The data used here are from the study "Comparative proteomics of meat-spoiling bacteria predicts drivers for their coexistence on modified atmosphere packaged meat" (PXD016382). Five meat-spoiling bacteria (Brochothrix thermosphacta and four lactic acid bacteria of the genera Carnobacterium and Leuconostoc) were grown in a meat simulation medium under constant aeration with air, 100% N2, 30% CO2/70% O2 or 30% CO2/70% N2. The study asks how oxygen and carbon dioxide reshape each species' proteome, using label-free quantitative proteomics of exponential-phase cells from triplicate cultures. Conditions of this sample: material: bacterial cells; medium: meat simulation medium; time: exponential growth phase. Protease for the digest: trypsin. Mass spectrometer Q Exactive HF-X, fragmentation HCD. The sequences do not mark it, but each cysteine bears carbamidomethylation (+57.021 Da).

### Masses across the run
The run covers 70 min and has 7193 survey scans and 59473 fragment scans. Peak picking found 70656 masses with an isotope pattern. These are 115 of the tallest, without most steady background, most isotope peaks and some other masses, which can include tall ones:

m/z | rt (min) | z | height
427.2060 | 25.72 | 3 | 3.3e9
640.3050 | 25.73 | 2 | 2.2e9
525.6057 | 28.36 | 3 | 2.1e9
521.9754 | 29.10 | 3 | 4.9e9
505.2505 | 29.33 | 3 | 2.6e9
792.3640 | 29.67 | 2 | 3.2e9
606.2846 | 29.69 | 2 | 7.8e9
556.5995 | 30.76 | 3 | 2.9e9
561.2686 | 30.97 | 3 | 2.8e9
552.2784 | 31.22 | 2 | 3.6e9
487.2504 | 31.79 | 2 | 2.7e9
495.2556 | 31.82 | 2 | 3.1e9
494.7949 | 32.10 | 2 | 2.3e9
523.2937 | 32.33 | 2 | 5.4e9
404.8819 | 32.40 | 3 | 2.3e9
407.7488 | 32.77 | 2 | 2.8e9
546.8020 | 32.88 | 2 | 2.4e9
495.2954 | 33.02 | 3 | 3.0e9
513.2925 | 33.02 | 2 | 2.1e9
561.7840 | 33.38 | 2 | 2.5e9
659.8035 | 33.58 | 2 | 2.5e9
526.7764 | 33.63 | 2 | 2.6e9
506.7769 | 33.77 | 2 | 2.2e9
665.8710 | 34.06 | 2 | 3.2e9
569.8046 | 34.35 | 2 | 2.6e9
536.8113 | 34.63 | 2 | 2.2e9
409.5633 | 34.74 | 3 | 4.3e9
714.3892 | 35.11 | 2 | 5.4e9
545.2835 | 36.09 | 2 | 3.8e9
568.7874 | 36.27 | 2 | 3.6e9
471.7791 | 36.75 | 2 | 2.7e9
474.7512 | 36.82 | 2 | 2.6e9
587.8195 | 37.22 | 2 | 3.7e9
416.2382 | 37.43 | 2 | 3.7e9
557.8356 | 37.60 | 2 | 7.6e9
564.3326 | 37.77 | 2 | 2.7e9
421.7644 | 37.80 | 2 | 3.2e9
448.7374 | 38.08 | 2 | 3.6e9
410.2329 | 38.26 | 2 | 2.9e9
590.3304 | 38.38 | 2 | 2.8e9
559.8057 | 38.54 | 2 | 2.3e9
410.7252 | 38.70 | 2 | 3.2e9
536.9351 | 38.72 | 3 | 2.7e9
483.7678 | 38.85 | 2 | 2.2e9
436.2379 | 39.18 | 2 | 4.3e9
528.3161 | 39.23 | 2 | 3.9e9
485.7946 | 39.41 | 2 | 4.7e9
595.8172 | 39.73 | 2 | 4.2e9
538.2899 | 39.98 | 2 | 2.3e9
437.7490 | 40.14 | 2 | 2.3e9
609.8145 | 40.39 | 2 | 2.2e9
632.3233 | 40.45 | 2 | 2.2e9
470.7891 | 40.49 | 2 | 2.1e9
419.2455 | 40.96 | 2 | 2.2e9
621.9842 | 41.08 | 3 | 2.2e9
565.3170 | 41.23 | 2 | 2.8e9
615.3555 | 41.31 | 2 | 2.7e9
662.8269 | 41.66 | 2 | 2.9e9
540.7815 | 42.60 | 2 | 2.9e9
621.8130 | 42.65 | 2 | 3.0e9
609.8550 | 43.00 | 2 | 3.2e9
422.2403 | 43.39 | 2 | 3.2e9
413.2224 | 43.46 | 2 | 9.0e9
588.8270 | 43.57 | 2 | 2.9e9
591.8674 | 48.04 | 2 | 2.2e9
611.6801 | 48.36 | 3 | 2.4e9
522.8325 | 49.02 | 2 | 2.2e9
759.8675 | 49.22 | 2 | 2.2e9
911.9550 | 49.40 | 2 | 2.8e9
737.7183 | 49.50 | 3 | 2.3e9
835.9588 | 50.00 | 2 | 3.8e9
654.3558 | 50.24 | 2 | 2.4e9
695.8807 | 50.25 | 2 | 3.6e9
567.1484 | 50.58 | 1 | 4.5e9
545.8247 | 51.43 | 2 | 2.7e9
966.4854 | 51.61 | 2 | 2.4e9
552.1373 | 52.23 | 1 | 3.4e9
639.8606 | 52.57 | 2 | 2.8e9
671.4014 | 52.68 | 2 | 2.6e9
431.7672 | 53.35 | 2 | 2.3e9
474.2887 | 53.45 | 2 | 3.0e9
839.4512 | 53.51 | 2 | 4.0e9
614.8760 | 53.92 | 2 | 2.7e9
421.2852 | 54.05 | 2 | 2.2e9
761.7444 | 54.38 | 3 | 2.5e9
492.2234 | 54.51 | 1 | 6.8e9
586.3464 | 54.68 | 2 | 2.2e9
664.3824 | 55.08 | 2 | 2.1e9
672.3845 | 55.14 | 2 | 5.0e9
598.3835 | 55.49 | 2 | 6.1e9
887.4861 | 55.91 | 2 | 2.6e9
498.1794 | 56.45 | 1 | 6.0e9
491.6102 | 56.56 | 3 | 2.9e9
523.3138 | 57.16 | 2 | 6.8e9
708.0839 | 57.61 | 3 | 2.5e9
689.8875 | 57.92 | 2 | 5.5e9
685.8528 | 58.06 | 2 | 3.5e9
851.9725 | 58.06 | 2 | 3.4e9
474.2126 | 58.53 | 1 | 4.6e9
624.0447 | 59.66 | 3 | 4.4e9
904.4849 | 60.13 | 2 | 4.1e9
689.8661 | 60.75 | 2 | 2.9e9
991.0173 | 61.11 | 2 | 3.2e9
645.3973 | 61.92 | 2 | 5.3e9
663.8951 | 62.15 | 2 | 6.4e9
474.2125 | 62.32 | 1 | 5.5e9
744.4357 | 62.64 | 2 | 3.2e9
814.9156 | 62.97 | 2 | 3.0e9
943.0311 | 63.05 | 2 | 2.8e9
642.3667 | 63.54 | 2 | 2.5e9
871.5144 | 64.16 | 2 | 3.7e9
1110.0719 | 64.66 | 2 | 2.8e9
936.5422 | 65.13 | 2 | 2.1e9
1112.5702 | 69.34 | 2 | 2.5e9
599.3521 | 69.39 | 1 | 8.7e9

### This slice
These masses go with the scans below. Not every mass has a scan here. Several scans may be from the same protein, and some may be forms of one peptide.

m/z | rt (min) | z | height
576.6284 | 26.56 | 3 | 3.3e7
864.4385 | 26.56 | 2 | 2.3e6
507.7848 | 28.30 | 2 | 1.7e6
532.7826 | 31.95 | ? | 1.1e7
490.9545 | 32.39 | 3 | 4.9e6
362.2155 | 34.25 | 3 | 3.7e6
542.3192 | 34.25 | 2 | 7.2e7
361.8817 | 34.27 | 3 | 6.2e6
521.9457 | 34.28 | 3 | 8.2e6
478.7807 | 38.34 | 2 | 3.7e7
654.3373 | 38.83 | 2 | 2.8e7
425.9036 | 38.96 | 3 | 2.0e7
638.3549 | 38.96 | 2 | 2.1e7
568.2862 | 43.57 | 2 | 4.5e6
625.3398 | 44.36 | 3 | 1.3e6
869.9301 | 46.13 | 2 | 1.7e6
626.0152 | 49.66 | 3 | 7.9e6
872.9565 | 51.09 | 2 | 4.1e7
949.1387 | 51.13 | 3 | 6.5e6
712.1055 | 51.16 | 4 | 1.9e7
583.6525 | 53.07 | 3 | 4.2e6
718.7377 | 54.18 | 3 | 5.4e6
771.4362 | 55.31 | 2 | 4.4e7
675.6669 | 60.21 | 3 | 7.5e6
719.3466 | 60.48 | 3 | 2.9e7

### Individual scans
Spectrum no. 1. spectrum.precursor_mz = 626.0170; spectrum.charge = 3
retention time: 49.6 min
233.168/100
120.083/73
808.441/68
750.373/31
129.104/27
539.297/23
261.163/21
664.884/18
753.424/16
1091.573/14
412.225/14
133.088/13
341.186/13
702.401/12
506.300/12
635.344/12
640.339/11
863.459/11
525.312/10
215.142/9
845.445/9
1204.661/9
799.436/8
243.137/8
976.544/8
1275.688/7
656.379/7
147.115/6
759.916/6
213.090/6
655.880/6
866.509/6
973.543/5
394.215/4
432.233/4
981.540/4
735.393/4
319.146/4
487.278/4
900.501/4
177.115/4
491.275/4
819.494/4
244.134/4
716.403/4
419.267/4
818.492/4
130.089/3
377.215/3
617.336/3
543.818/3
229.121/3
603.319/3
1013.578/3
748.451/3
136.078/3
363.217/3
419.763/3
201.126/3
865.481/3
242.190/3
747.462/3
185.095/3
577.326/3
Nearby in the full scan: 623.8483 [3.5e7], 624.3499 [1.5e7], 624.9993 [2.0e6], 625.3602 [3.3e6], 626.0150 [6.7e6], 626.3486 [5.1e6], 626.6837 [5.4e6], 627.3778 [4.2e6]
Call: FLPDKAIDLLDESGSKK
Probability: 0.99
Peak assignments: [(147.115, "y1"), (419.267, "y4"), (506.300, "y5"), (635.344, "y6"), (750.373, "y7"), (863.459, "y8"), (432.233, "y8²⁺"), (976.544, "y9"), (1091.573, "y10"), (1204.661, "y11"), (1275.688, "y12"), (702.401, "y13²⁺"), (759.916, "y14²⁺"), (808.441, "y15²⁺"), (539.297, "y15³⁺"), (261.163, "b2"), (900.501, "b8"), (1013.578, "b9"), (129.104, "y1-H2O"), (130.089, "y1-NH3"), (617.336, "y6-H2O"), (845.445, "y8-H2O"), (799.436, "y15-H2O²⁺"), (233.168, "a2"), (185.095, "PD-CO internal"), (201.126, "ID-CO internal"), (213.090, "PD internal"), (229.121, "ID internal"), (244.134, "DK internal"), (341.186, "PDK internal"), (412.225, "PDKA internal"), (525.312, "PDKAI internal"), (640.339, "PDKAID internal"), (120.083, "imm F")]

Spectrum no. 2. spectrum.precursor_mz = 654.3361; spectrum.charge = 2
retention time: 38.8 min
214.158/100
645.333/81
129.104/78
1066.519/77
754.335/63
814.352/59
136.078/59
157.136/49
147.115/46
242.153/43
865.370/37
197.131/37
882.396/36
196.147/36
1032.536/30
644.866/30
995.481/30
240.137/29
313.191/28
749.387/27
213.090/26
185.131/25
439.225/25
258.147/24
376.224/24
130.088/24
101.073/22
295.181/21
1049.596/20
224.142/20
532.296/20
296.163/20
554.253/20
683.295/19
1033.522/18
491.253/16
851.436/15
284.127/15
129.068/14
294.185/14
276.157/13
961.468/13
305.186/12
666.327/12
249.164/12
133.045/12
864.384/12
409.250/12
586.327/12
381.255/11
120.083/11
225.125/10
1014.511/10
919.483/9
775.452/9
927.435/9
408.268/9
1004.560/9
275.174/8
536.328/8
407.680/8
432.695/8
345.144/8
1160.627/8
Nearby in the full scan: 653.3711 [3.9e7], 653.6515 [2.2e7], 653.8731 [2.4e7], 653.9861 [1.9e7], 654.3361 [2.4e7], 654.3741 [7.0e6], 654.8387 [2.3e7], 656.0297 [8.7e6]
Call: QIALQAEDYEK
Probability: 0.99
Peak assignments: [(147.115, "y1"), (276.157, "y2"), (439.225, "y3"), (554.253, "y4"), (683.295, "y5"), (754.335, "y6"), (882.396, "y7"), (995.481, "y8"), (1066.519, "y9"), (242.153, "b2"), (313.191, "b3"), (129.104, "y1-H2O"), (130.088, "y1-NH3"), (258.147, "y2-H2O"), (864.384, "y7-H2O"), (865.370, "y7-NH3"), (432.695, "y7-H2O²⁺"), (224.142, "b2-H2O"), (225.125, "b2-NH3"), (295.181, "b3-H2O"), (296.163, "b3-NH3"), (408.268, "b4-H2O"), (409.250, "b4-NH3"), (536.328, "b5-H2O"), (851.436, "b8-H2O"), (1014.511, "b9-H2O"), (101.073, "a1"), (214.158, "a2"), (645.333, "p-H2O²⁺"), (157.136, "IA-CO internal"), (185.131, "IA internal"), (136.078, "imm Y")]

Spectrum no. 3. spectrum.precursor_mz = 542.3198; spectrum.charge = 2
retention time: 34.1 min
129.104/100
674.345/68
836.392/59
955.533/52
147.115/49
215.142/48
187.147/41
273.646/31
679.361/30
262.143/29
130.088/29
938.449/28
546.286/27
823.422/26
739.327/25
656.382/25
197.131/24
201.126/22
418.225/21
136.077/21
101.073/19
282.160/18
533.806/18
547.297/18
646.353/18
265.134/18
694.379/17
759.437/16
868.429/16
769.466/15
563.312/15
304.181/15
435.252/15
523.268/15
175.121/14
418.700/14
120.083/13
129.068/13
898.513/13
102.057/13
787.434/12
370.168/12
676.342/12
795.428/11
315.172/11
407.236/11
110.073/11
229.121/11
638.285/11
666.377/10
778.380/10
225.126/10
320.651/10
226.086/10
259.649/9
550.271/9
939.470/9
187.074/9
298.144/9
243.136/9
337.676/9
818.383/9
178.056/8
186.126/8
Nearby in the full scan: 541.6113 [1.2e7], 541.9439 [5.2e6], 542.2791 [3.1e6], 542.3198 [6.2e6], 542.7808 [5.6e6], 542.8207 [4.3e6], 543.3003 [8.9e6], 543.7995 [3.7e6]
Call: KGEIDPVIGR
Probability: 0.90
Peak assignments: [(175.121, "y1"), (656.382, "y6"), (769.466, "y7"), (898.513, "y8"), (955.533, "y9"), (186.126, "b2"), (315.172, "b3"), (298.144, "b3-NH3"), (533.806, "p-NH3²⁺"), (102.057, "imm E")]

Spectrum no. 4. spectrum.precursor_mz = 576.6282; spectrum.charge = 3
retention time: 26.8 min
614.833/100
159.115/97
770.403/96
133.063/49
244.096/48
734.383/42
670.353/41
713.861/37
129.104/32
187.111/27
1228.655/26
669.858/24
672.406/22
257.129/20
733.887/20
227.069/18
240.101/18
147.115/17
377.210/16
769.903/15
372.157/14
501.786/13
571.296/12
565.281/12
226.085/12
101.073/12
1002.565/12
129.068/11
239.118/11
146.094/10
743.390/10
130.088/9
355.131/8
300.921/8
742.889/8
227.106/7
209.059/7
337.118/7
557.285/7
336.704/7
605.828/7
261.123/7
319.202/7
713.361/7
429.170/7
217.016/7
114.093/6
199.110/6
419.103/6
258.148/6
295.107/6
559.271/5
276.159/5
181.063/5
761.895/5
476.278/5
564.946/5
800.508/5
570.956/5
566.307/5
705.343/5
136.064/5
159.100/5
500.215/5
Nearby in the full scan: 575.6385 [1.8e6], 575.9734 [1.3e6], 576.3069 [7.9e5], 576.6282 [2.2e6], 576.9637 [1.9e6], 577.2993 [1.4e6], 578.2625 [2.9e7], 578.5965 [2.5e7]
Call: DQQQPESDKPVVTEK
Probability: 0.99
Peak assignments: [(147.115, "y1"), (276.159, "y2"), (377.210, "y3"), (476.278, "y4"), (672.406, "y6"), (336.704, "y6²⁺"), (1002.565, "y9"), (501.786, "y9²⁺"), (566.307, "y10²⁺"), (1228.655, "y11"), (614.833, "y11²⁺"), (742.889, "y13²⁺"), (244.096, "b2"), (372.157, "b3"), (500.215, "b4"), (129.104, "y1-H2O"), (130.088, "y1-NH3"), (258.148, "y2-H2O"), (605.828, "y11-H2O²⁺"), (669.858, "y12-H2O²⁺"), (670.353, "y12-NH3²⁺"), (733.887, "y13-H2O²⁺"), (734.383, "y13-NH3²⁺"), (226.085, "b2-H2O"), (227.069, "b2-NH3"), (355.131, "b3-NH3"), (570.956, "p-NH3³⁺"), (199.110, "PE-CO internal"), (227.106, "PE internal"), (257.129, "QQ internal"), (429.170, "PESD internal"), (101.073, "imm Q"), (743.390, "y13²⁺ iso1")]

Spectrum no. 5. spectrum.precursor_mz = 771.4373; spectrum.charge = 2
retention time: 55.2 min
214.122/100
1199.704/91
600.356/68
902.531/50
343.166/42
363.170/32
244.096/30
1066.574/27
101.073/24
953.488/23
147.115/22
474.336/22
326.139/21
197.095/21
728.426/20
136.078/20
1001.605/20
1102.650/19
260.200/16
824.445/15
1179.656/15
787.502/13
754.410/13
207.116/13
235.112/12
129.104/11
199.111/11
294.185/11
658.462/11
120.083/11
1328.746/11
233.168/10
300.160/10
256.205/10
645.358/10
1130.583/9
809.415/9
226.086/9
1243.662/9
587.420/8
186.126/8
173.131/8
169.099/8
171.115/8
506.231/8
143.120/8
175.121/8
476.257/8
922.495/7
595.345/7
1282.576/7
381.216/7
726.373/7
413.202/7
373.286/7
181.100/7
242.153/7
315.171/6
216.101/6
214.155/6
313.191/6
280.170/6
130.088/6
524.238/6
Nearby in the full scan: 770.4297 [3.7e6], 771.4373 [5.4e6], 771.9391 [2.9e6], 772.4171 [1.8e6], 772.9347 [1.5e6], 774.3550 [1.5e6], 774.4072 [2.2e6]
Call: VNEPTVDEAITILK
Probability: 0.99
Peak assignments: [(147.115, "y1"), (260.200, "y2"), (373.286, "y3"), (474.336, "y4"), (587.420, "y5"), (658.462, "y6"), (787.502, "y7"), (902.531, "y8"), (1001.605, "y9"), (1102.650, "y10"), (1199.704, "y11"), (600.356, "y11²⁺"), (1328.746, "y12"), (214.122, "b2"), (343.166, "b3"), (129.104, "y1-H2O"), (130.088, "y1-NH3"), (197.095, "b2-NH3"), (326.139, "b3-NH3"), (524.238, "b5-NH3"), (186.126, "a2"), (315.171, "a3"), (171.115, "PT-CO internal"), (181.100, "PT-H2O internal"), (199.111, "PT internal"), (216.101, "NE-CO internal"), (226.086, "NE-H2O internal"), (244.096, "NE internal")]

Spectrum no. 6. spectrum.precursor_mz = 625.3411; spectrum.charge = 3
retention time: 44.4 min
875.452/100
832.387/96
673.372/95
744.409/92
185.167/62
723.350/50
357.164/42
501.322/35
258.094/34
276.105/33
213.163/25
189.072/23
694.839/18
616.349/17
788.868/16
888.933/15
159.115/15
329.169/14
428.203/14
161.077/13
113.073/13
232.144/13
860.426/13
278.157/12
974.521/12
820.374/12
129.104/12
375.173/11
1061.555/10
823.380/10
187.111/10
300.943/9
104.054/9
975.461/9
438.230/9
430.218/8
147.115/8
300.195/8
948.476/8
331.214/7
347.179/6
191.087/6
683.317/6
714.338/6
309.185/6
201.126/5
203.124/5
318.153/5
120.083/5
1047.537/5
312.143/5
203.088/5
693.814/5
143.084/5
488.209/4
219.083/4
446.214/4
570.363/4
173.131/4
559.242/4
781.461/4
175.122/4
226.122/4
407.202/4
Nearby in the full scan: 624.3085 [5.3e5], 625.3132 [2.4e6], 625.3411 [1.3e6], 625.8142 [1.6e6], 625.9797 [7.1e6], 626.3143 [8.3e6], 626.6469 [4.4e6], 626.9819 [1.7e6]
Call: KNLTIQTVDPQMIEDK selected as M+1
Probability: 0.55
Peak assignments: [(147.115, "y1"), (318.153, "y5²⁺"), (860.426, "y7"), (975.461, "y8"), (570.363, "b5"), (129.104, "y1-H2O"), (226.122, "b2-NH3"), (113.073, "b2-H2O²⁺"), (781.461, "b7-H2O"), (104.054, "imm M")]

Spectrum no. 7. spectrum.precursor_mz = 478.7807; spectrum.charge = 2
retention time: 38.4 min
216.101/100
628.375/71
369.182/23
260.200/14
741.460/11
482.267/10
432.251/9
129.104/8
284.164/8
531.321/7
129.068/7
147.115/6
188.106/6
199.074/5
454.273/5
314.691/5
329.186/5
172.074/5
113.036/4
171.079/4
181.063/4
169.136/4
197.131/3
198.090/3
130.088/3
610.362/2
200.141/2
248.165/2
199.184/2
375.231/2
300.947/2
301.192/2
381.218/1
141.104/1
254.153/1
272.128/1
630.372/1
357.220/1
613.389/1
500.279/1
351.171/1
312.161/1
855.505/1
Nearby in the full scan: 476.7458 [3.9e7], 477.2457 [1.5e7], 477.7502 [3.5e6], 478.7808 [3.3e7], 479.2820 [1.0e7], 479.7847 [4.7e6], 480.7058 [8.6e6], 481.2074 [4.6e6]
Call: TNIPVGDIK
Probability: 0.99
Peak assignments: [(147.115, "y1"), (260.200, "y2"), (375.231, "y3"), (432.251, "y4"), (531.321, "y5"), (628.375, "y6"), (314.691, "y6²⁺"), (741.460, "y7"), (855.505, "y8"), (216.101, "b2"), (329.186, "b3"), (129.104, "y1-H2O"), (130.088, "y1-NH3"), (357.220, "y3-H2O"), (610.362, "y6-H2O"), (198.090, "b2-H2O"), (199.074, "b2-NH3"), (312.161, "b3-NH3"), (188.106, "a2"), (301.192, "a3"), (169.136, "PV-CO internal"), (197.131, "PV internal"), (254.153, "PVG internal"), (272.128, "VGD internal"), (369.182, "PVGD internal"), (482.267, "PVGDI internal")]

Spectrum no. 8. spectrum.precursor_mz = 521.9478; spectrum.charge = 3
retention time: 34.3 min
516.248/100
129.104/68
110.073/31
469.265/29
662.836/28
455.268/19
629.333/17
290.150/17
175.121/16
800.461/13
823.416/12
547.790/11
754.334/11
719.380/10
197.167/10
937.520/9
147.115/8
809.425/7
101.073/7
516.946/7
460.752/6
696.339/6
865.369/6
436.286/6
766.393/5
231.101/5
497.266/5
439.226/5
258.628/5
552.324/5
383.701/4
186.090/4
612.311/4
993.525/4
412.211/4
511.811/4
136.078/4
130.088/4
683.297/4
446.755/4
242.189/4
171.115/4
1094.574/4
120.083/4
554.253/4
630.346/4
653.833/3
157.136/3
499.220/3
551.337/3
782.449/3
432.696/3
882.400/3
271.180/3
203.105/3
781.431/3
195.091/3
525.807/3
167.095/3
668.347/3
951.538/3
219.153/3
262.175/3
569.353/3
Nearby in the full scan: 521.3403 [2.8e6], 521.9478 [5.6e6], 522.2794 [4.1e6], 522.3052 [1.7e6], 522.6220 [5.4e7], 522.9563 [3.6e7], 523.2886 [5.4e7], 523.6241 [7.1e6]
Against scan 2, this peptide measures about 256.16 Da heavier. Shared peaks include that scan's y1, y3, y4, y5, y6 and y7. Shifted by that mass: scan 2's b3 to 569.353 (b5 here).
Call: QKQIALQAEDYEK
Probability: 0.90
Peak assignments: [(147.115, "y1"), (439.226, "y3"), (554.253, "y4"), (683.297, "y5"), (754.334, "y6"), (882.400, "y7"), (569.353, "b5"), (129.104, "y1-H2O"), (130.088, "y1-NH3"), (865.369, "y7-NH3"), (432.696, "y7-H2O²⁺"), (120.083, "b2-H2O²⁺"), (551.337, "b5-H2O"), (552.324, "b5-NH3"), (101.073, "a1"), (136.078, "imm Y")]
Another precursor seems to contribute: KITETGLGHIPEDR, 3+, precursor 522.62. Ions: y1 175.121, b2 242.189, y2 290.150, y4 516.248, y5 629.333, y6 766.393, b8 800.461, y7 823.416, b9 937.520, y9 993.525, y10 1094.574

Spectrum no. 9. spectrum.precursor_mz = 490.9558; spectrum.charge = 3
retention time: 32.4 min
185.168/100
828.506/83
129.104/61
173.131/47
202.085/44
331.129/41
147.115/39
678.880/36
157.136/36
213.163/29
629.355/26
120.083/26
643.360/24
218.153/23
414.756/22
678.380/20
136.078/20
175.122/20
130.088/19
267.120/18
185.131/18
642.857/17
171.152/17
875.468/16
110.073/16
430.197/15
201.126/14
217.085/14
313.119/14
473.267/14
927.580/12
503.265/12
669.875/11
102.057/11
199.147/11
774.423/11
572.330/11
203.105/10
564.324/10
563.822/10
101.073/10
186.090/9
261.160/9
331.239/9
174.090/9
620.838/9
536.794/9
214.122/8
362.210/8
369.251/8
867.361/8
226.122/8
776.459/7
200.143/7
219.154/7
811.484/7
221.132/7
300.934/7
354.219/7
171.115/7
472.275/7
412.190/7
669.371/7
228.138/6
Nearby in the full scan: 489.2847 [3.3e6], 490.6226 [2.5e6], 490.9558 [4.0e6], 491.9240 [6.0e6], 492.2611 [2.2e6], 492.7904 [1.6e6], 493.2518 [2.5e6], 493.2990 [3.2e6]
Call: IVNSEVPQKLTNK selected as M+1
Probability: 0.99
Peak assignments: [(147.115, "y1"), (261.160, "y2"), (362.210, "y3"), (828.506, "y7"), (414.756, "y7²⁺"), (927.580, "y8"), (572.330, "y10²⁺"), (629.355, "y11²⁺"), (678.880, "y12²⁺"), (213.163, "b2"), (129.104, "y1-H2O"), (130.088, "y1-NH3"), (811.484, "y7-NH3"), (563.822, "y10-NH3²⁺"), (620.838, "y11-NH3²⁺"), (669.875, "y12-H2O²⁺"), (185.168, "a2"), (313.119, "NSE-H2O internal"), (331.129, "NSE internal"), (354.219, "PQK internal"), (430.197, "VNSE internal"), (101.073, "imm Q"), (102.057, "imm E"), (564.324, "y10-NH3²⁺ iso1")]

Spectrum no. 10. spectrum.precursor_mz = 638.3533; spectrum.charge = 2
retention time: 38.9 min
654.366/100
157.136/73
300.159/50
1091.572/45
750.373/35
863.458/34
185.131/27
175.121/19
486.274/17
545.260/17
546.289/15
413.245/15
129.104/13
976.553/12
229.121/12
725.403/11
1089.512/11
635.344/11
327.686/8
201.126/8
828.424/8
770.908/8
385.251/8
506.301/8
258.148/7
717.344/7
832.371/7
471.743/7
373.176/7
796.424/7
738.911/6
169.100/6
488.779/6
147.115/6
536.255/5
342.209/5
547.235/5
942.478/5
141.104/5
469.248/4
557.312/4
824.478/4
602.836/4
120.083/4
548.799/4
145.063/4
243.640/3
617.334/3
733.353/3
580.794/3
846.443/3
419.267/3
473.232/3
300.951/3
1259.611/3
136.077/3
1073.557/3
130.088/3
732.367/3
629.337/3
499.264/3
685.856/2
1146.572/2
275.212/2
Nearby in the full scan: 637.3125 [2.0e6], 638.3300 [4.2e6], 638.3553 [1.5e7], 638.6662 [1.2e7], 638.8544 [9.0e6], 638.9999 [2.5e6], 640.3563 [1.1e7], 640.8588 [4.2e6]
Against scan 1, the neutral mass is about 600.34 Da lighter. Shared peaks include that scan's y1, y4, y5, y6, y7, y8, y9 and y10. Moved by the same mass: that scan's b8 to 300.159 (b3 here), b9 to 413.245 (b4 here).
Call: AIDLLDESGSKK
Probability: 0.99
Peak assignments: [(147.115, "y1"), (275.212, "y2"), (419.267, "y4"), (506.301, "y5"), (635.344, "y6"), (750.373, "y7"), (863.458, "y8"), (976.553, "y9"), (488.779, "y9²⁺"), (1091.572, "y10"), (546.289, "y10²⁺"), (602.836, "y11²⁺"), (185.131, "b2"), (300.159, "b3"), (413.245, "b4"), (129.104, "y1-H2O"), (130.088, "y1-NH3"), (617.334, "y6-H2O"), (732.367, "y7-H2O"), (733.353, "y7-NH3"), (1073.557, "y10-H2O"), (157.136, "a2"), (385.251, "a4"), (145.063, "SG internal"), (201.126, "ID-CO internal"), (229.121, "ID internal"), (342.209, "IDL internal")]

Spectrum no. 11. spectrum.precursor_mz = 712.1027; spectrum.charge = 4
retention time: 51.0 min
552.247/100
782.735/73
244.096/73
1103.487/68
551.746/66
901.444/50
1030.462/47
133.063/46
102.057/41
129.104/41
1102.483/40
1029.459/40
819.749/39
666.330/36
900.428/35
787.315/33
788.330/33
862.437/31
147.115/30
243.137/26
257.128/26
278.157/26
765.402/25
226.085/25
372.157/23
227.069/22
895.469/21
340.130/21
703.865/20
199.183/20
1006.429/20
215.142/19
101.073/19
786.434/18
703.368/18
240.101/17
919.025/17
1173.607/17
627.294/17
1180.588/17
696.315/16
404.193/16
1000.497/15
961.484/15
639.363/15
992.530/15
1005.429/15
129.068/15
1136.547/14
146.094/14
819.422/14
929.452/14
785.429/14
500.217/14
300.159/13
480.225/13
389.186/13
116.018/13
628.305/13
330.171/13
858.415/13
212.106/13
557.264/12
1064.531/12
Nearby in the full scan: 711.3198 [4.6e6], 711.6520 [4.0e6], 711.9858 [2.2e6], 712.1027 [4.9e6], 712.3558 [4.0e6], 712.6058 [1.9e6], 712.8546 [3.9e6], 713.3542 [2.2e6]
Relative to scan 4, this peptide measures about 1117.52 Da heavier. Recurring here: scan 4's b2, b3, b4 and y1. Shifted by that mass, divided by the ion's charge: scan 4's y6²⁺ to 895.469 (y15²⁺ here), y11²⁺ to 1173.607 (y20²⁺ here).
Call: DQQQPESDKPVVTEKDMEQIIEMK
Probability: 0.90
Peak assignments: [(147.115, "y1"), (278.157, "y2"), (1136.547, "y9"), (895.469, "y15²⁺"), (1173.607, "y20²⁺"), (782.735, "y20³⁺"), (244.096, "b2"), (372.157, "b3"), (500.217, "b4"), (900.428, "b23³⁺"), (129.104, "y1-H2O"), (389.186, "y3-H2O"), (226.085, "b2-H2O"), (227.069, "b2-NH3"), (330.171, "VTE internal"), (557.264, "PESDK internal"), (101.073, "imm Q"), (102.057, "imm E")]

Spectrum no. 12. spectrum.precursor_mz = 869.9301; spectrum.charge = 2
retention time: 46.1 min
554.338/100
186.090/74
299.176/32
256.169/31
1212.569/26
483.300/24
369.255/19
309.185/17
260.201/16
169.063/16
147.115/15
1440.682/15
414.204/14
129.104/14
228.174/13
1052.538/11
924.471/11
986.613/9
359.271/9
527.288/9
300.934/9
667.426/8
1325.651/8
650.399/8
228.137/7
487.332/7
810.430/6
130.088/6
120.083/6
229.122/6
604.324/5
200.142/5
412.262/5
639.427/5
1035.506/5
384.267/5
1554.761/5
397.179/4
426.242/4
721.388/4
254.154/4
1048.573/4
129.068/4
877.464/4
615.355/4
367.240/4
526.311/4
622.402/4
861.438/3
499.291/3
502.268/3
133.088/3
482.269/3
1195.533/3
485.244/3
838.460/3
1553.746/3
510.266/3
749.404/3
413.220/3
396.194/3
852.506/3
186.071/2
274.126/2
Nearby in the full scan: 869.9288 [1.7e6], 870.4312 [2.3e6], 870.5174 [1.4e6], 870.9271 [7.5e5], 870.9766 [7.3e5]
Call: GQIDLCQNCYQVLK
Probability: 0.99
Peak assignments: [(147.115, "y1"), (260.201, "y2"), (359.271, "y3"), (487.332, "y4"), (650.399, "y5"), (810.430, "y6"), (924.471, "y7"), (1052.538, "y8"), (1212.569, "y9"), (1325.651, "y10"), (1440.682, "y11"), (186.090, "b2"), (299.176, "b3"), (414.204, "b4"), (527.288, "b5"), (129.104, "y1-H2O"), (130.088, "y1-NH3"), (1035.506, "y8-NH3"), (1195.533, "y9-NH3"), (169.063, "b2-NH3"), (396.194, "b4-H2O"), (397.179, "b4-NH3"), (510.266, "b5-NH3"), (499.291, "a5"), (200.142, "QV-CO internal"), (228.137, "QV internal"), (229.122, "ID internal"), (274.126, "LC internal")]

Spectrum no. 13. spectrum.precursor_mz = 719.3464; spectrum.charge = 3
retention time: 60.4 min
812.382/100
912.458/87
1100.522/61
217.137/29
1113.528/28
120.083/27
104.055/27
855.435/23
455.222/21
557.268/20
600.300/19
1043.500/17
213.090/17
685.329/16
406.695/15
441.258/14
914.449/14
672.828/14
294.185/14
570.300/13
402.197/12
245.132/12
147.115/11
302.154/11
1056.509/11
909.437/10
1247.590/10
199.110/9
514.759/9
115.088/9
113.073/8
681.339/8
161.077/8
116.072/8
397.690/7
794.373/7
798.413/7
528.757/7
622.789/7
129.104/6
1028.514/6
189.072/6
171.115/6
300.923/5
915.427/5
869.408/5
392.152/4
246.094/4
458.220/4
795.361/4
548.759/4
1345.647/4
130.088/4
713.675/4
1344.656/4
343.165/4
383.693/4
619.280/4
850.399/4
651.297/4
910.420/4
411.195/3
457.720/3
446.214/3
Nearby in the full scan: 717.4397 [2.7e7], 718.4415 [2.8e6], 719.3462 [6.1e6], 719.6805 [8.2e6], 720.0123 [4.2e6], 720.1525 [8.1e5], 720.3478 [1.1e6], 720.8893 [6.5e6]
Call: MNRPTPDPFGMGGLDEFFK
Probability: 0.99
Peak assignments: [(147.115, "y1"), (294.185, "y2"), (441.258, "y3"), (570.300, "y4"), (685.329, "y5"), (343.165, "y5²⁺"), (798.413, "y6"), (855.435, "y7"), (912.458, "y8"), (1043.500, "y9"), (1100.522, "y10"), (1247.590, "y11"), (1344.656, "y12"), (672.828, "y12²⁺"), (246.094, "b2"), (402.197, "b3"), (600.300, "b5"), (812.382, "b7"), (406.695, "b7²⁺"), (909.437, "b8"), (455.222, "b8²⁺"), (1056.509, "b9"), (528.757, "b9²⁺"), (1113.528, "b10"), (557.268, "b10²⁺"), (622.789, "b11²⁺"), (651.297, "b12²⁺"), (129.104, "y1-H2O"), (130.088, "y1-NH3"), (869.408, "y16-NH3²⁺"), (794.373, "b7-H2O"), (795.361, "b7-NH3"), (397.690, "b7-H2O²⁺"), (446.214, "b8-H2O²⁺"), (548.759, "b10-NH3²⁺"), (1028.514, "a9"), (713.675, "p-NH3³⁺"), (161.077, "GM-CO internal"), (171.115, "GL internal"), (189.072, "GM internal"), (199.110, "PT internal"), (213.090, "PD internal"), (217.137, "PF-CO internal"), (245.132, "PF internal"), (302.154, "PFG internal"), (392.152, "DEF internal"), (411.195, "PTPD internal"), (104.055, "imm M"), (120.083, "imm F")]

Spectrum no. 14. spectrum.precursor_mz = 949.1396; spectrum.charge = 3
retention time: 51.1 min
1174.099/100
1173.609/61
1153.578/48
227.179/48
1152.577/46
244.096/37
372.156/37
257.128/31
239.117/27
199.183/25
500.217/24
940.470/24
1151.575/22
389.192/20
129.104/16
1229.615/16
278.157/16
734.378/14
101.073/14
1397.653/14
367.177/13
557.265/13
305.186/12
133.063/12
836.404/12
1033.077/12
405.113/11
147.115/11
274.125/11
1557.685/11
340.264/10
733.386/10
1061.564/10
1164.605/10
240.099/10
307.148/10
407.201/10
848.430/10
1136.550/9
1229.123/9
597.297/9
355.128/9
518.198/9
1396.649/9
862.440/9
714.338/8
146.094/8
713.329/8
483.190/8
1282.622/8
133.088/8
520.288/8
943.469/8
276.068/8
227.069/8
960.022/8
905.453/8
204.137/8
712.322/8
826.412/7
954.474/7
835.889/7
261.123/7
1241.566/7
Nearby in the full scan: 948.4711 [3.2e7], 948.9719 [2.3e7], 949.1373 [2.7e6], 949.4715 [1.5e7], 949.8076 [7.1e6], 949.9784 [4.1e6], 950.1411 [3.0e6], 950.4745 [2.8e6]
The same neutral mass as scan 11, at another charge and at about the same time. Shared peaks include scan 11's b2, b3, b4, y1, y2, y9 and y20²⁺.
Call: DQQQPESDKPVVTEKDMEQIIEMK
Probability: 0.90
Peak assignments: [(147.115, "y1"), (278.157, "y2"), (407.201, "y3"), (520.288, "y4"), (1136.550, "y9"), (1173.609, "y20²⁺"), (244.096, "b2"), (372.156, "b3"), (500.217, "b4"), (129.104, "y1-H2O"), (389.192, "y3-H2O"), (1229.123, "y21-NH3²⁺"), (227.069, "b2-NH3"), (355.128, "b3-NH3"), (483.190, "b4-NH3"), (943.469, "p-NH3³⁺"), (101.073, "imm Q"), (1229.615, "y21-NH3²⁺ iso1")]

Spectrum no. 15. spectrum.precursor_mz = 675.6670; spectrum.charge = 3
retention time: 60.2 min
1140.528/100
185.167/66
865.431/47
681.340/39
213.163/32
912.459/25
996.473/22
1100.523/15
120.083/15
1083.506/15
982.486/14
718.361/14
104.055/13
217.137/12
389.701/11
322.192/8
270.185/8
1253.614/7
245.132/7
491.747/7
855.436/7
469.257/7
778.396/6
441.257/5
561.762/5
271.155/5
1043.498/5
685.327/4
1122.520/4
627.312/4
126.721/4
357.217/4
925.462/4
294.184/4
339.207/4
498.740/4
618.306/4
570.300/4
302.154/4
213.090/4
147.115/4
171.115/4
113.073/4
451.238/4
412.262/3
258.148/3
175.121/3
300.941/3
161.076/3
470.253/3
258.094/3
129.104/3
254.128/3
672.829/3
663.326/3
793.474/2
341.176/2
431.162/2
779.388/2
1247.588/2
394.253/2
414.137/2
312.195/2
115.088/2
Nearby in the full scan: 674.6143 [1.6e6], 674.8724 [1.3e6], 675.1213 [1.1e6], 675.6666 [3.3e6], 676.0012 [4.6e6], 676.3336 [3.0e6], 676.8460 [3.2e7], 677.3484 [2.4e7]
Relative to scan 13, this peptide measures about 131.04 Da lighter. Shared peaks include that scan's y4, y5, y7, y8, y9, y10, y11 and y12²⁺. Shifted by that mass, divided by the ion's charge: scan 13's b3 to 271.155 (b2 here), b5 to 469.257 (b4 here), b7 to 681.340 (b6 here), b7²⁺ to 341.176 (b6²⁺ here), b8 to 778.396 (b7 here).
Call: NRPTPDPFGMGGLDEFFK
Probability: 0.99
Peak assignments: [(147.115, "y1"), (294.184, "y2"), (441.257, "y3"), (570.300, "y4"), (685.327, "y5"), (855.436, "y7"), (912.459, "y8"), (1043.498, "y9"), (1100.523, "y10"), (1247.588, "y11"), (672.829, "y12²⁺"), (271.155, "b2"), (469.257, "b4"), (681.340, "b6"), (341.176, "b6²⁺"), (778.396, "b7"), (389.701, "b7²⁺"), (925.462, "b8"), (982.486, "b9"), (491.747, "b9²⁺"), (129.104, "y1-H2O"), (254.128, "b2-NH3"), (663.326, "b6-H2O"), (302.154, "PFG internal"), (104.055, "imm M"), (120.083, "imm F")]

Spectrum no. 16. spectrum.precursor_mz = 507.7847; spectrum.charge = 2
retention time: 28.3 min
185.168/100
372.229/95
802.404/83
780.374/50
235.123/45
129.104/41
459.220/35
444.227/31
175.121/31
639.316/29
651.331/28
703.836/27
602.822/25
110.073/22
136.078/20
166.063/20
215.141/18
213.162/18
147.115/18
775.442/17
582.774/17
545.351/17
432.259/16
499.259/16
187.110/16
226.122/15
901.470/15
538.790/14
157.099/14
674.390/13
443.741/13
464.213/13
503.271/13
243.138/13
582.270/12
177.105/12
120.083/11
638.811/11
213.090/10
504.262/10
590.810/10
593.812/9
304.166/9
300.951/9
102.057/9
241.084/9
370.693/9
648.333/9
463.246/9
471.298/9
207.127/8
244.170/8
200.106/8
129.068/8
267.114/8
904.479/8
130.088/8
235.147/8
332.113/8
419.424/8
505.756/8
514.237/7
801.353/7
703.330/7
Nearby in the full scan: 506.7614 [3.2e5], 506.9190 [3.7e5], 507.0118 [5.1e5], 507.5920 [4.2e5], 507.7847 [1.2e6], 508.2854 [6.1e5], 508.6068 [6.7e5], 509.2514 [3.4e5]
Call: IVN[Deamidated]SEVPQK
Probability: 0.95
Peak assignments: [(147.115, "y1"), (372.229, "y3"), (471.298, "y4"), (802.404, "y7"), (901.470, "y8"), (213.162, "b2"), (129.104, "y1-H2O"), (130.088, "y1-NH3"), (185.168, "a2"), (332.113, "N[Deamidated]SE internal"), (102.057, "imm E")]

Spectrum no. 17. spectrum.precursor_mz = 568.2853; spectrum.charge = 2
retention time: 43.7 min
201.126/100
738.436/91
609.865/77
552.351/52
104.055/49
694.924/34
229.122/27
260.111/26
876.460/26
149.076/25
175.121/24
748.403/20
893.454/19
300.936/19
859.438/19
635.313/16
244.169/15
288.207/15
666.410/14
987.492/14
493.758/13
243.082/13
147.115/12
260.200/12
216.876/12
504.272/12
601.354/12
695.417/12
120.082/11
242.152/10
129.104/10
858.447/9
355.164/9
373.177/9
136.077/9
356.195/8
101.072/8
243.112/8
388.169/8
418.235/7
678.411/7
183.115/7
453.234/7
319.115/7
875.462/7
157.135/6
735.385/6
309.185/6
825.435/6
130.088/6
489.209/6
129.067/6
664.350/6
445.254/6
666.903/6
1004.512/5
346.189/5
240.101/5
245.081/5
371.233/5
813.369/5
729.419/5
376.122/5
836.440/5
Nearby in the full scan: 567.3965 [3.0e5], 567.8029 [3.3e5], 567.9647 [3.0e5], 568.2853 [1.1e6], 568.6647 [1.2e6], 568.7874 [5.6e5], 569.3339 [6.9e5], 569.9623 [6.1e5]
Call: MQQLMDELK
Probability: 0.99
Peak assignments: [(147.115, "y1"), (260.200, "y2"), (504.272, "y4"), (635.313, "y5"), (748.403, "y6"), (876.460, "y7"), (1004.512, "y8"), (260.111, "b2"), (388.169, "b3"), (129.104, "y1-H2O"), (130.088, "y1-NH3"), (371.233, "y3-H2O"), (858.447, "y7-H2O"), (859.438, "y7-NH3"), (987.492, "y8-NH3"), (493.758, "y8-H2O²⁺"), (243.082, "b2-NH3"), (376.122, "MDE internal"), (489.209, "LMDE internal"), (101.072, "imm Q"), (104.055, "imm M")]

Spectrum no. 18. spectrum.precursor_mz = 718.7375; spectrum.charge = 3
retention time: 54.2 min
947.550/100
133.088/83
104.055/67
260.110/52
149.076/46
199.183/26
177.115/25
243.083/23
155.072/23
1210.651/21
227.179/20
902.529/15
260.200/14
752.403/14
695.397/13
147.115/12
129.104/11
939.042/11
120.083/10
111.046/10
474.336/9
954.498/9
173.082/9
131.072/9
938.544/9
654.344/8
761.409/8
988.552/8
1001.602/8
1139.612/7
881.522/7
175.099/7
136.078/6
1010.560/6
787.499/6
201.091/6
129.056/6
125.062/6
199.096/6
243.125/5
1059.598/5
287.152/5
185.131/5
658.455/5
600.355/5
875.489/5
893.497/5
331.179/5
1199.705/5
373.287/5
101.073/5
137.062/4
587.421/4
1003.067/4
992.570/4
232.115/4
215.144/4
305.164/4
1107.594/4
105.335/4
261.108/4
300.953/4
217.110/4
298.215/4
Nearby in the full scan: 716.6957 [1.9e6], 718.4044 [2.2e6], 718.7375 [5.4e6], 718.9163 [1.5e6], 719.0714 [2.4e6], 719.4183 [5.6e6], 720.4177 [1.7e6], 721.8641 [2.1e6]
Call: MQPVRVNEPTVDEAITILK selected as M+1
Probability: 0.99
Peak assignments: [(147.115, "y1"), (260.200, "y2"), (373.287, "y3"), (474.336, "y4"), (587.421, "y5"), (658.455, "y6"), (787.499, "y7"), (902.529, "y8"), (1001.602, "y9"), (1199.705, "y11"), (600.355, "y11²⁺"), (947.550, "y17²⁺"), (260.110, "b2"), (954.498, "b8"), (129.104, "y1-H2O"), (938.544, "y17-H2O²⁺"), (939.042, "y17-NH3²⁺"), (1003.067, "y18-NH3²⁺"), (243.083, "b2-NH3"), (232.115, "a2"), (185.131, "AI internal"), (199.183, "IL-CO internal"), (201.091, "EA internal"), (215.144, "IT internal"), (227.179, "IL internal"), (695.397, "PVRVNE internal"), (101.073, "imm Q"), (104.055, "imm M")]

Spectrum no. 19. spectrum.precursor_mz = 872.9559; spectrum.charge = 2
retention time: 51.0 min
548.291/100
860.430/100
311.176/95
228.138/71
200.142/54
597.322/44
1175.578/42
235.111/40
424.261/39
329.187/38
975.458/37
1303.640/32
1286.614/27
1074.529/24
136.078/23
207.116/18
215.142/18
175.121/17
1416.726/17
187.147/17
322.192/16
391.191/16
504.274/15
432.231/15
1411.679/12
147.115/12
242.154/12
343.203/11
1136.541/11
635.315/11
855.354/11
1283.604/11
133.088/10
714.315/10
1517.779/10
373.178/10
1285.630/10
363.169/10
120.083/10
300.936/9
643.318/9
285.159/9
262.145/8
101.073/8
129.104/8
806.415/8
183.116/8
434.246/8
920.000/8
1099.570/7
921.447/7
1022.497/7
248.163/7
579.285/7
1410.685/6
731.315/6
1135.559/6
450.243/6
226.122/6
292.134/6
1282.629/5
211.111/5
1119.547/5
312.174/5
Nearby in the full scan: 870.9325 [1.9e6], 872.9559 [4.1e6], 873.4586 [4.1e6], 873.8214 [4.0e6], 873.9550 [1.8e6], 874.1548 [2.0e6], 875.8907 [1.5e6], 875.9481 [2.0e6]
Call: NLTIQTVDPQMIEDK
Probability: 0.99
Peak assignments: [(147.115, "y1"), (262.145, "y2"), (391.191, "y3"), (504.274, "y4"), (635.315, "y5"), (860.430, "y7"), (975.458, "y8"), (1074.529, "y9"), (1175.578, "y10"), (1303.640, "y11"), (1416.726, "y12"), (1517.779, "y13"), (228.138, "b2"), (329.187, "b3"), (129.104, "y1-H2O"), (373.178, "y3-H2O"), (579.285, "y10-H2O²⁺"), (1285.630, "y11-H2O"), (1286.614, "y11-NH3"), (643.318, "y11-H2O²⁺"), (211.111, "b2-NH3"), (311.176, "b3-H2O"), (424.261, "b4-H2O"), (200.142, "a2"), (187.147, "LT-CO internal"), (215.142, "LT internal"), (226.122, "PQ internal"), (242.154, "IQ internal"), (343.203, "TIQ internal"), (101.073, "imm Q")]

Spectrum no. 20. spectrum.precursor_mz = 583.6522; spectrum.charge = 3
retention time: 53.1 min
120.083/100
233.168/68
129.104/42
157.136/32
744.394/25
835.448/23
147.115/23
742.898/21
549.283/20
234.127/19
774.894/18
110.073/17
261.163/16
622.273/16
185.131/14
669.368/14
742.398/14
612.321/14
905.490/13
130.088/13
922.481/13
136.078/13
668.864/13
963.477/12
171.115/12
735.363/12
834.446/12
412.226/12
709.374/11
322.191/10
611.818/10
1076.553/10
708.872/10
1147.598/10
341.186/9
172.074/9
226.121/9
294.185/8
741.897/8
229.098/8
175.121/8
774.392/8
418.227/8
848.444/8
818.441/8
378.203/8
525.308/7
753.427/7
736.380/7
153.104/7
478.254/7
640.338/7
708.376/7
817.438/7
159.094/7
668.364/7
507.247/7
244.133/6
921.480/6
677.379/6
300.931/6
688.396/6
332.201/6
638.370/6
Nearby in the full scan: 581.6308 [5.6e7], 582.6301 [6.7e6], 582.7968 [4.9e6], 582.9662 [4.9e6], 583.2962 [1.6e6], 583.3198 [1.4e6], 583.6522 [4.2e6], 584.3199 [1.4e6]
Call: FLPDKAIDLLDESGSK selected as M+1
Probability: 0.99
Peak assignments: [(147.115, "y1"), (378.203, "y4"), (507.247, "y5"), (622.273, "y6"), (735.363, "y7"), (848.444, "y8"), (963.477, "y9"), (1076.553, "y10"), (1147.598, "y11"), (744.394, "y14²⁺"), (261.163, "b2"), (129.104, "y1-H2O"), (130.088, "y1-NH3"), (233.168, "a2"), (341.186, "PDK internal"), (412.226, "PDKA internal"), (525.308, "PDKAI internal"), (640.338, "PDKAID internal"), (120.083, "imm F")]

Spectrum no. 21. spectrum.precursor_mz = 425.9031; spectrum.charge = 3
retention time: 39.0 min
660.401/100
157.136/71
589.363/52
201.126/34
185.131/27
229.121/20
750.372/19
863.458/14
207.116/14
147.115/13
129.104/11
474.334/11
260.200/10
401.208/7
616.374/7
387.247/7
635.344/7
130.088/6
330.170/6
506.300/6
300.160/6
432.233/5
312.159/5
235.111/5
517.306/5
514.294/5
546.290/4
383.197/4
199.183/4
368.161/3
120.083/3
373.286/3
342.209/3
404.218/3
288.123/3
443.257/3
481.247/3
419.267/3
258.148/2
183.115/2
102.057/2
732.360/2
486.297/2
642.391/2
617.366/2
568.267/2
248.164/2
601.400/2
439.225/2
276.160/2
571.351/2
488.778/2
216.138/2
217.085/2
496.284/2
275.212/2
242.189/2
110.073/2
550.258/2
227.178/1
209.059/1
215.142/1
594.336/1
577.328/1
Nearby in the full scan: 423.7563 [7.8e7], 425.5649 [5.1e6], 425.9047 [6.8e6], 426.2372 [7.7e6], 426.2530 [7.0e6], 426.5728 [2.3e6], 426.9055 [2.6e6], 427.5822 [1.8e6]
The same neutral mass as scan 10, in a different charge state and at about the same time. The peaks in common include that scan's y2, y4, y5, y6, y7, y8, y9²⁺ and y10²⁺.
Call: AIDLLDESGSKK
Probability: 0.99
Peak assignments: [(147.115, "y1"), (275.212, "y2"), (419.267, "y4"), (506.300, "y5"), (635.344, "y6"), (750.372, "y7"), (863.458, "y8"), (432.233, "y8²⁺"), (488.778, "y9²⁺"), (546.290, "y10²⁺"), (185.131, "b2"), (300.160, "b3"), (129.104, "y1-H2O"), (130.088, "y1-NH3"), (732.360, "y7-H2O"), (157.136, "a2"), (342.209, "IDL internal"), (102.057, "imm E")]

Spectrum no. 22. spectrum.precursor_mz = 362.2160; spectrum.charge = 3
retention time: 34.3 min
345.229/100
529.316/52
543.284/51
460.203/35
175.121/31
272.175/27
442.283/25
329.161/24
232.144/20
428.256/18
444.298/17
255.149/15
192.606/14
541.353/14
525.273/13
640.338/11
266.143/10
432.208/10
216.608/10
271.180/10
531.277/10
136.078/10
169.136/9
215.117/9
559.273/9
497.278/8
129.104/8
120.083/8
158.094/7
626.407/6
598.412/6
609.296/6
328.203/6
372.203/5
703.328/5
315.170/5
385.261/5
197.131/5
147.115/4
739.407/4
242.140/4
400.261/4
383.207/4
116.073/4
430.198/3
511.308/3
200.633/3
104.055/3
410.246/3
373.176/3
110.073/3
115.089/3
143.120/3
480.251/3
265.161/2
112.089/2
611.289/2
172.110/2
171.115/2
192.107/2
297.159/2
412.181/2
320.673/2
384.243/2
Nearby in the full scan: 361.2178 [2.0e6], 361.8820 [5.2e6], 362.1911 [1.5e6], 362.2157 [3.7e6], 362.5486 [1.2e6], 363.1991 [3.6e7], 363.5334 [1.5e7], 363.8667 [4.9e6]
Call: KGEIDPVIGR selected as M+1
Probability: 0.99
Peak assignments: [(175.121, "y1"), (232.144, "y2"), (345.229, "y3"), (444.298, "y4"), (541.353, "y5"), (271.180, "y5²⁺"), (315.170, "b3"), (428.256, "b4"), (543.284, "b5"), (640.338, "b6"), (320.673, "b6²⁺"), (739.407, "b7"), (158.094, "y1-NH3"), (215.117, "y2-NH3"), (328.203, "y3-NH3"), (297.159, "b3-H2O"), (410.246, "b4-H2O"), (525.273, "b5-H2O"), (400.261, "a4"), (143.120, "IG-CO internal"), (169.136, "PV-CO internal"), (171.115, "IG internal"), (197.131, "PV internal"), (112.089, "imm R-NH3")]

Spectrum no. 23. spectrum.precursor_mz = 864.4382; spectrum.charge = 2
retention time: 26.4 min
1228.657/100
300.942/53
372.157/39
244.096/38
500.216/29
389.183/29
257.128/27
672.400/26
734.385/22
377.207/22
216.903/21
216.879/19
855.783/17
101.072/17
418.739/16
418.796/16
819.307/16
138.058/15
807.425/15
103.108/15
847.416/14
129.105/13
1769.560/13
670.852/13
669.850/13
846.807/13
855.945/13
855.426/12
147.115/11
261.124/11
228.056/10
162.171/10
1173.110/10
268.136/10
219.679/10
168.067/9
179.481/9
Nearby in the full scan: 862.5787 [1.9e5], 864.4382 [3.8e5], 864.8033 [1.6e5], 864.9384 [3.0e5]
Same neutral mass as scan 4, in a different charge state and at about the same time. The peaks in common include that scan's b2, b3, b4, y1, y3, y6 and y11.
Call: DQQQPESDKPVVTEK
Probability: 0.90
Peak assignments: [(147.115, "y1"), (377.207, "y3"), (672.400, "y6"), (1228.657, "y11"), (244.096, "b2"), (372.157, "b3"), (500.216, "b4"), (129.105, "y1-H2O"), (734.385, "y13-NH3²⁺"), (855.426, "p-H2O²⁺"), (101.072, "imm Q")]

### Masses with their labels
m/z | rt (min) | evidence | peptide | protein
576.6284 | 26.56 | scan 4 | DQQQPESDKPVVTEK | ATP-dependent Clp protease ATP-binding subunit (A0A5F0MEA2)
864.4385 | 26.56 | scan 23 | DQQQPESDKPVVTEK | ATP-dependent Clp protease ATP-binding subunit (A0A5F0MEA2)
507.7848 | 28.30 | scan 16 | IVN[Deamidated]SEVPQK | ATP-dependent Clp protease ATP-binding subunit (A0A5F0MEA2)
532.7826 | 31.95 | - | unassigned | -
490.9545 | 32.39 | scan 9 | IVNSEVPQKLTNK selected as M+1 | ATP-dependent Clp protease ATP-binding subunit (A0A5F0MEA2)
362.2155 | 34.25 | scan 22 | KGEIDPVIGR selected as M+1 | ATP-dependent Clp protease ATP-binding subunit (A0A5F0MEA2)
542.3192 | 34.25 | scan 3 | KGEIDPVIGR | ATP-dependent Clp protease ATP-binding subunit (A0A5F0MEA2)
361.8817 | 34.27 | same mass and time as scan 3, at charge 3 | KGEIDPVIGR | ATP-dependent Clp protease ATP-binding subunit (A0A5F0MEA2)
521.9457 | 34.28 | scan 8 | QKQIALQAEDYEK | ATP-dependent Clp protease ATP-binding subunit (A0A5F0MEA2)
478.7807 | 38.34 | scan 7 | TNIPVGDIK | ATP-dependent Clp protease ATP-binding subunit (A0A5F0MEA2)
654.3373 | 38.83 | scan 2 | QIALQAEDYEK | ATP-dependent Clp protease ATP-binding subunit (A0A5F0MEA2)
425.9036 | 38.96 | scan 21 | AIDLLDESGSKK | ATP-dependent Clp protease ATP-binding subunit (A0A5F0MEA2)
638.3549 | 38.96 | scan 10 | AIDLLDESGSKK | ATP-dependent Clp protease ATP-binding subunit (A0A5F0MEA2)
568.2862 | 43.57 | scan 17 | MQQLMDELK | ATP-dependent Clp protease ATP-binding subunit (A0A5F0MEA2)
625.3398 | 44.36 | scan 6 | KNLTIQTVDPQMIEDK selected as M+1 (uncertain) | ATP-dependent Clp protease ATP-binding subunit (A0A5F0MEA2), if the peptide is right
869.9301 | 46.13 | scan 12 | GQIDLCQNCYQVLK | ATP-dependent Clp protease ATP-binding subunit (A0A5F0MEA2)
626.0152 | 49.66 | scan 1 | FLPDKAIDLLDESGSKK | ATP-dependent Clp protease ATP-binding subunit (A0A5F0MEA2)
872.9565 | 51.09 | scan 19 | NLTIQTVDPQMIEDK | ATP-dependent Clp protease ATP-binding subunit (A0A5F0MEA2)
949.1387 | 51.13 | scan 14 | DQQQPESDKPVVTEKDMEQIIEMK | ATP-dependent Clp protease ATP-binding subunit (A0A5F0MEA2)
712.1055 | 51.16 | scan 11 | DQQQPESDKPVVTEKDMEQIIEMK | ATP-dependent Clp protease ATP-binding subunit (A0A5F0MEA2)
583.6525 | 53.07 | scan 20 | FLPDKAIDLLDESGSK selected as M+1 | ATP-dependent Clp protease ATP-binding subunit (A0A5F0MEA2)
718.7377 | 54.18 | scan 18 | MQPVRVNEPTVDEAITILK selected as M+1 | ATP-dependent Clp protease ATP-binding subunit (A0A5F0MEA2)
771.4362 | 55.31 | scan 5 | VNEPTVDEAITILK | ATP-dependent Clp protease ATP-binding subunit (A0A5F0MEA2)
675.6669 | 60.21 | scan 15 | NRPTPDPFGMGGLDEFFK | ATP-dependent Clp protease ATP-binding subunit (A0A5F0MEA2)
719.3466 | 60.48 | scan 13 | MNRPTPDPFGMGGLDEFFK | ATP-dependent Clp protease ATP-binding subunit (A0A5F0MEA2)

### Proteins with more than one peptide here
- Scans 1, 2, 3, 4, 5, 7, 8, 9, 10, 11, 12, 13, 14, 15, 16, 17, 18, 19, 20, 21, 22 and 23: 18 peptides of ATP-dependent Clp protease ATP-binding subunit (CKN69_08040, A0A5F0MEA2). These scans cover residues 24-37, 47-65, 114-123, 163-175, 199-207, 271-289, 323-354, 361-373 and 389-421 of its 743 residues. Scan 6 may belong here too.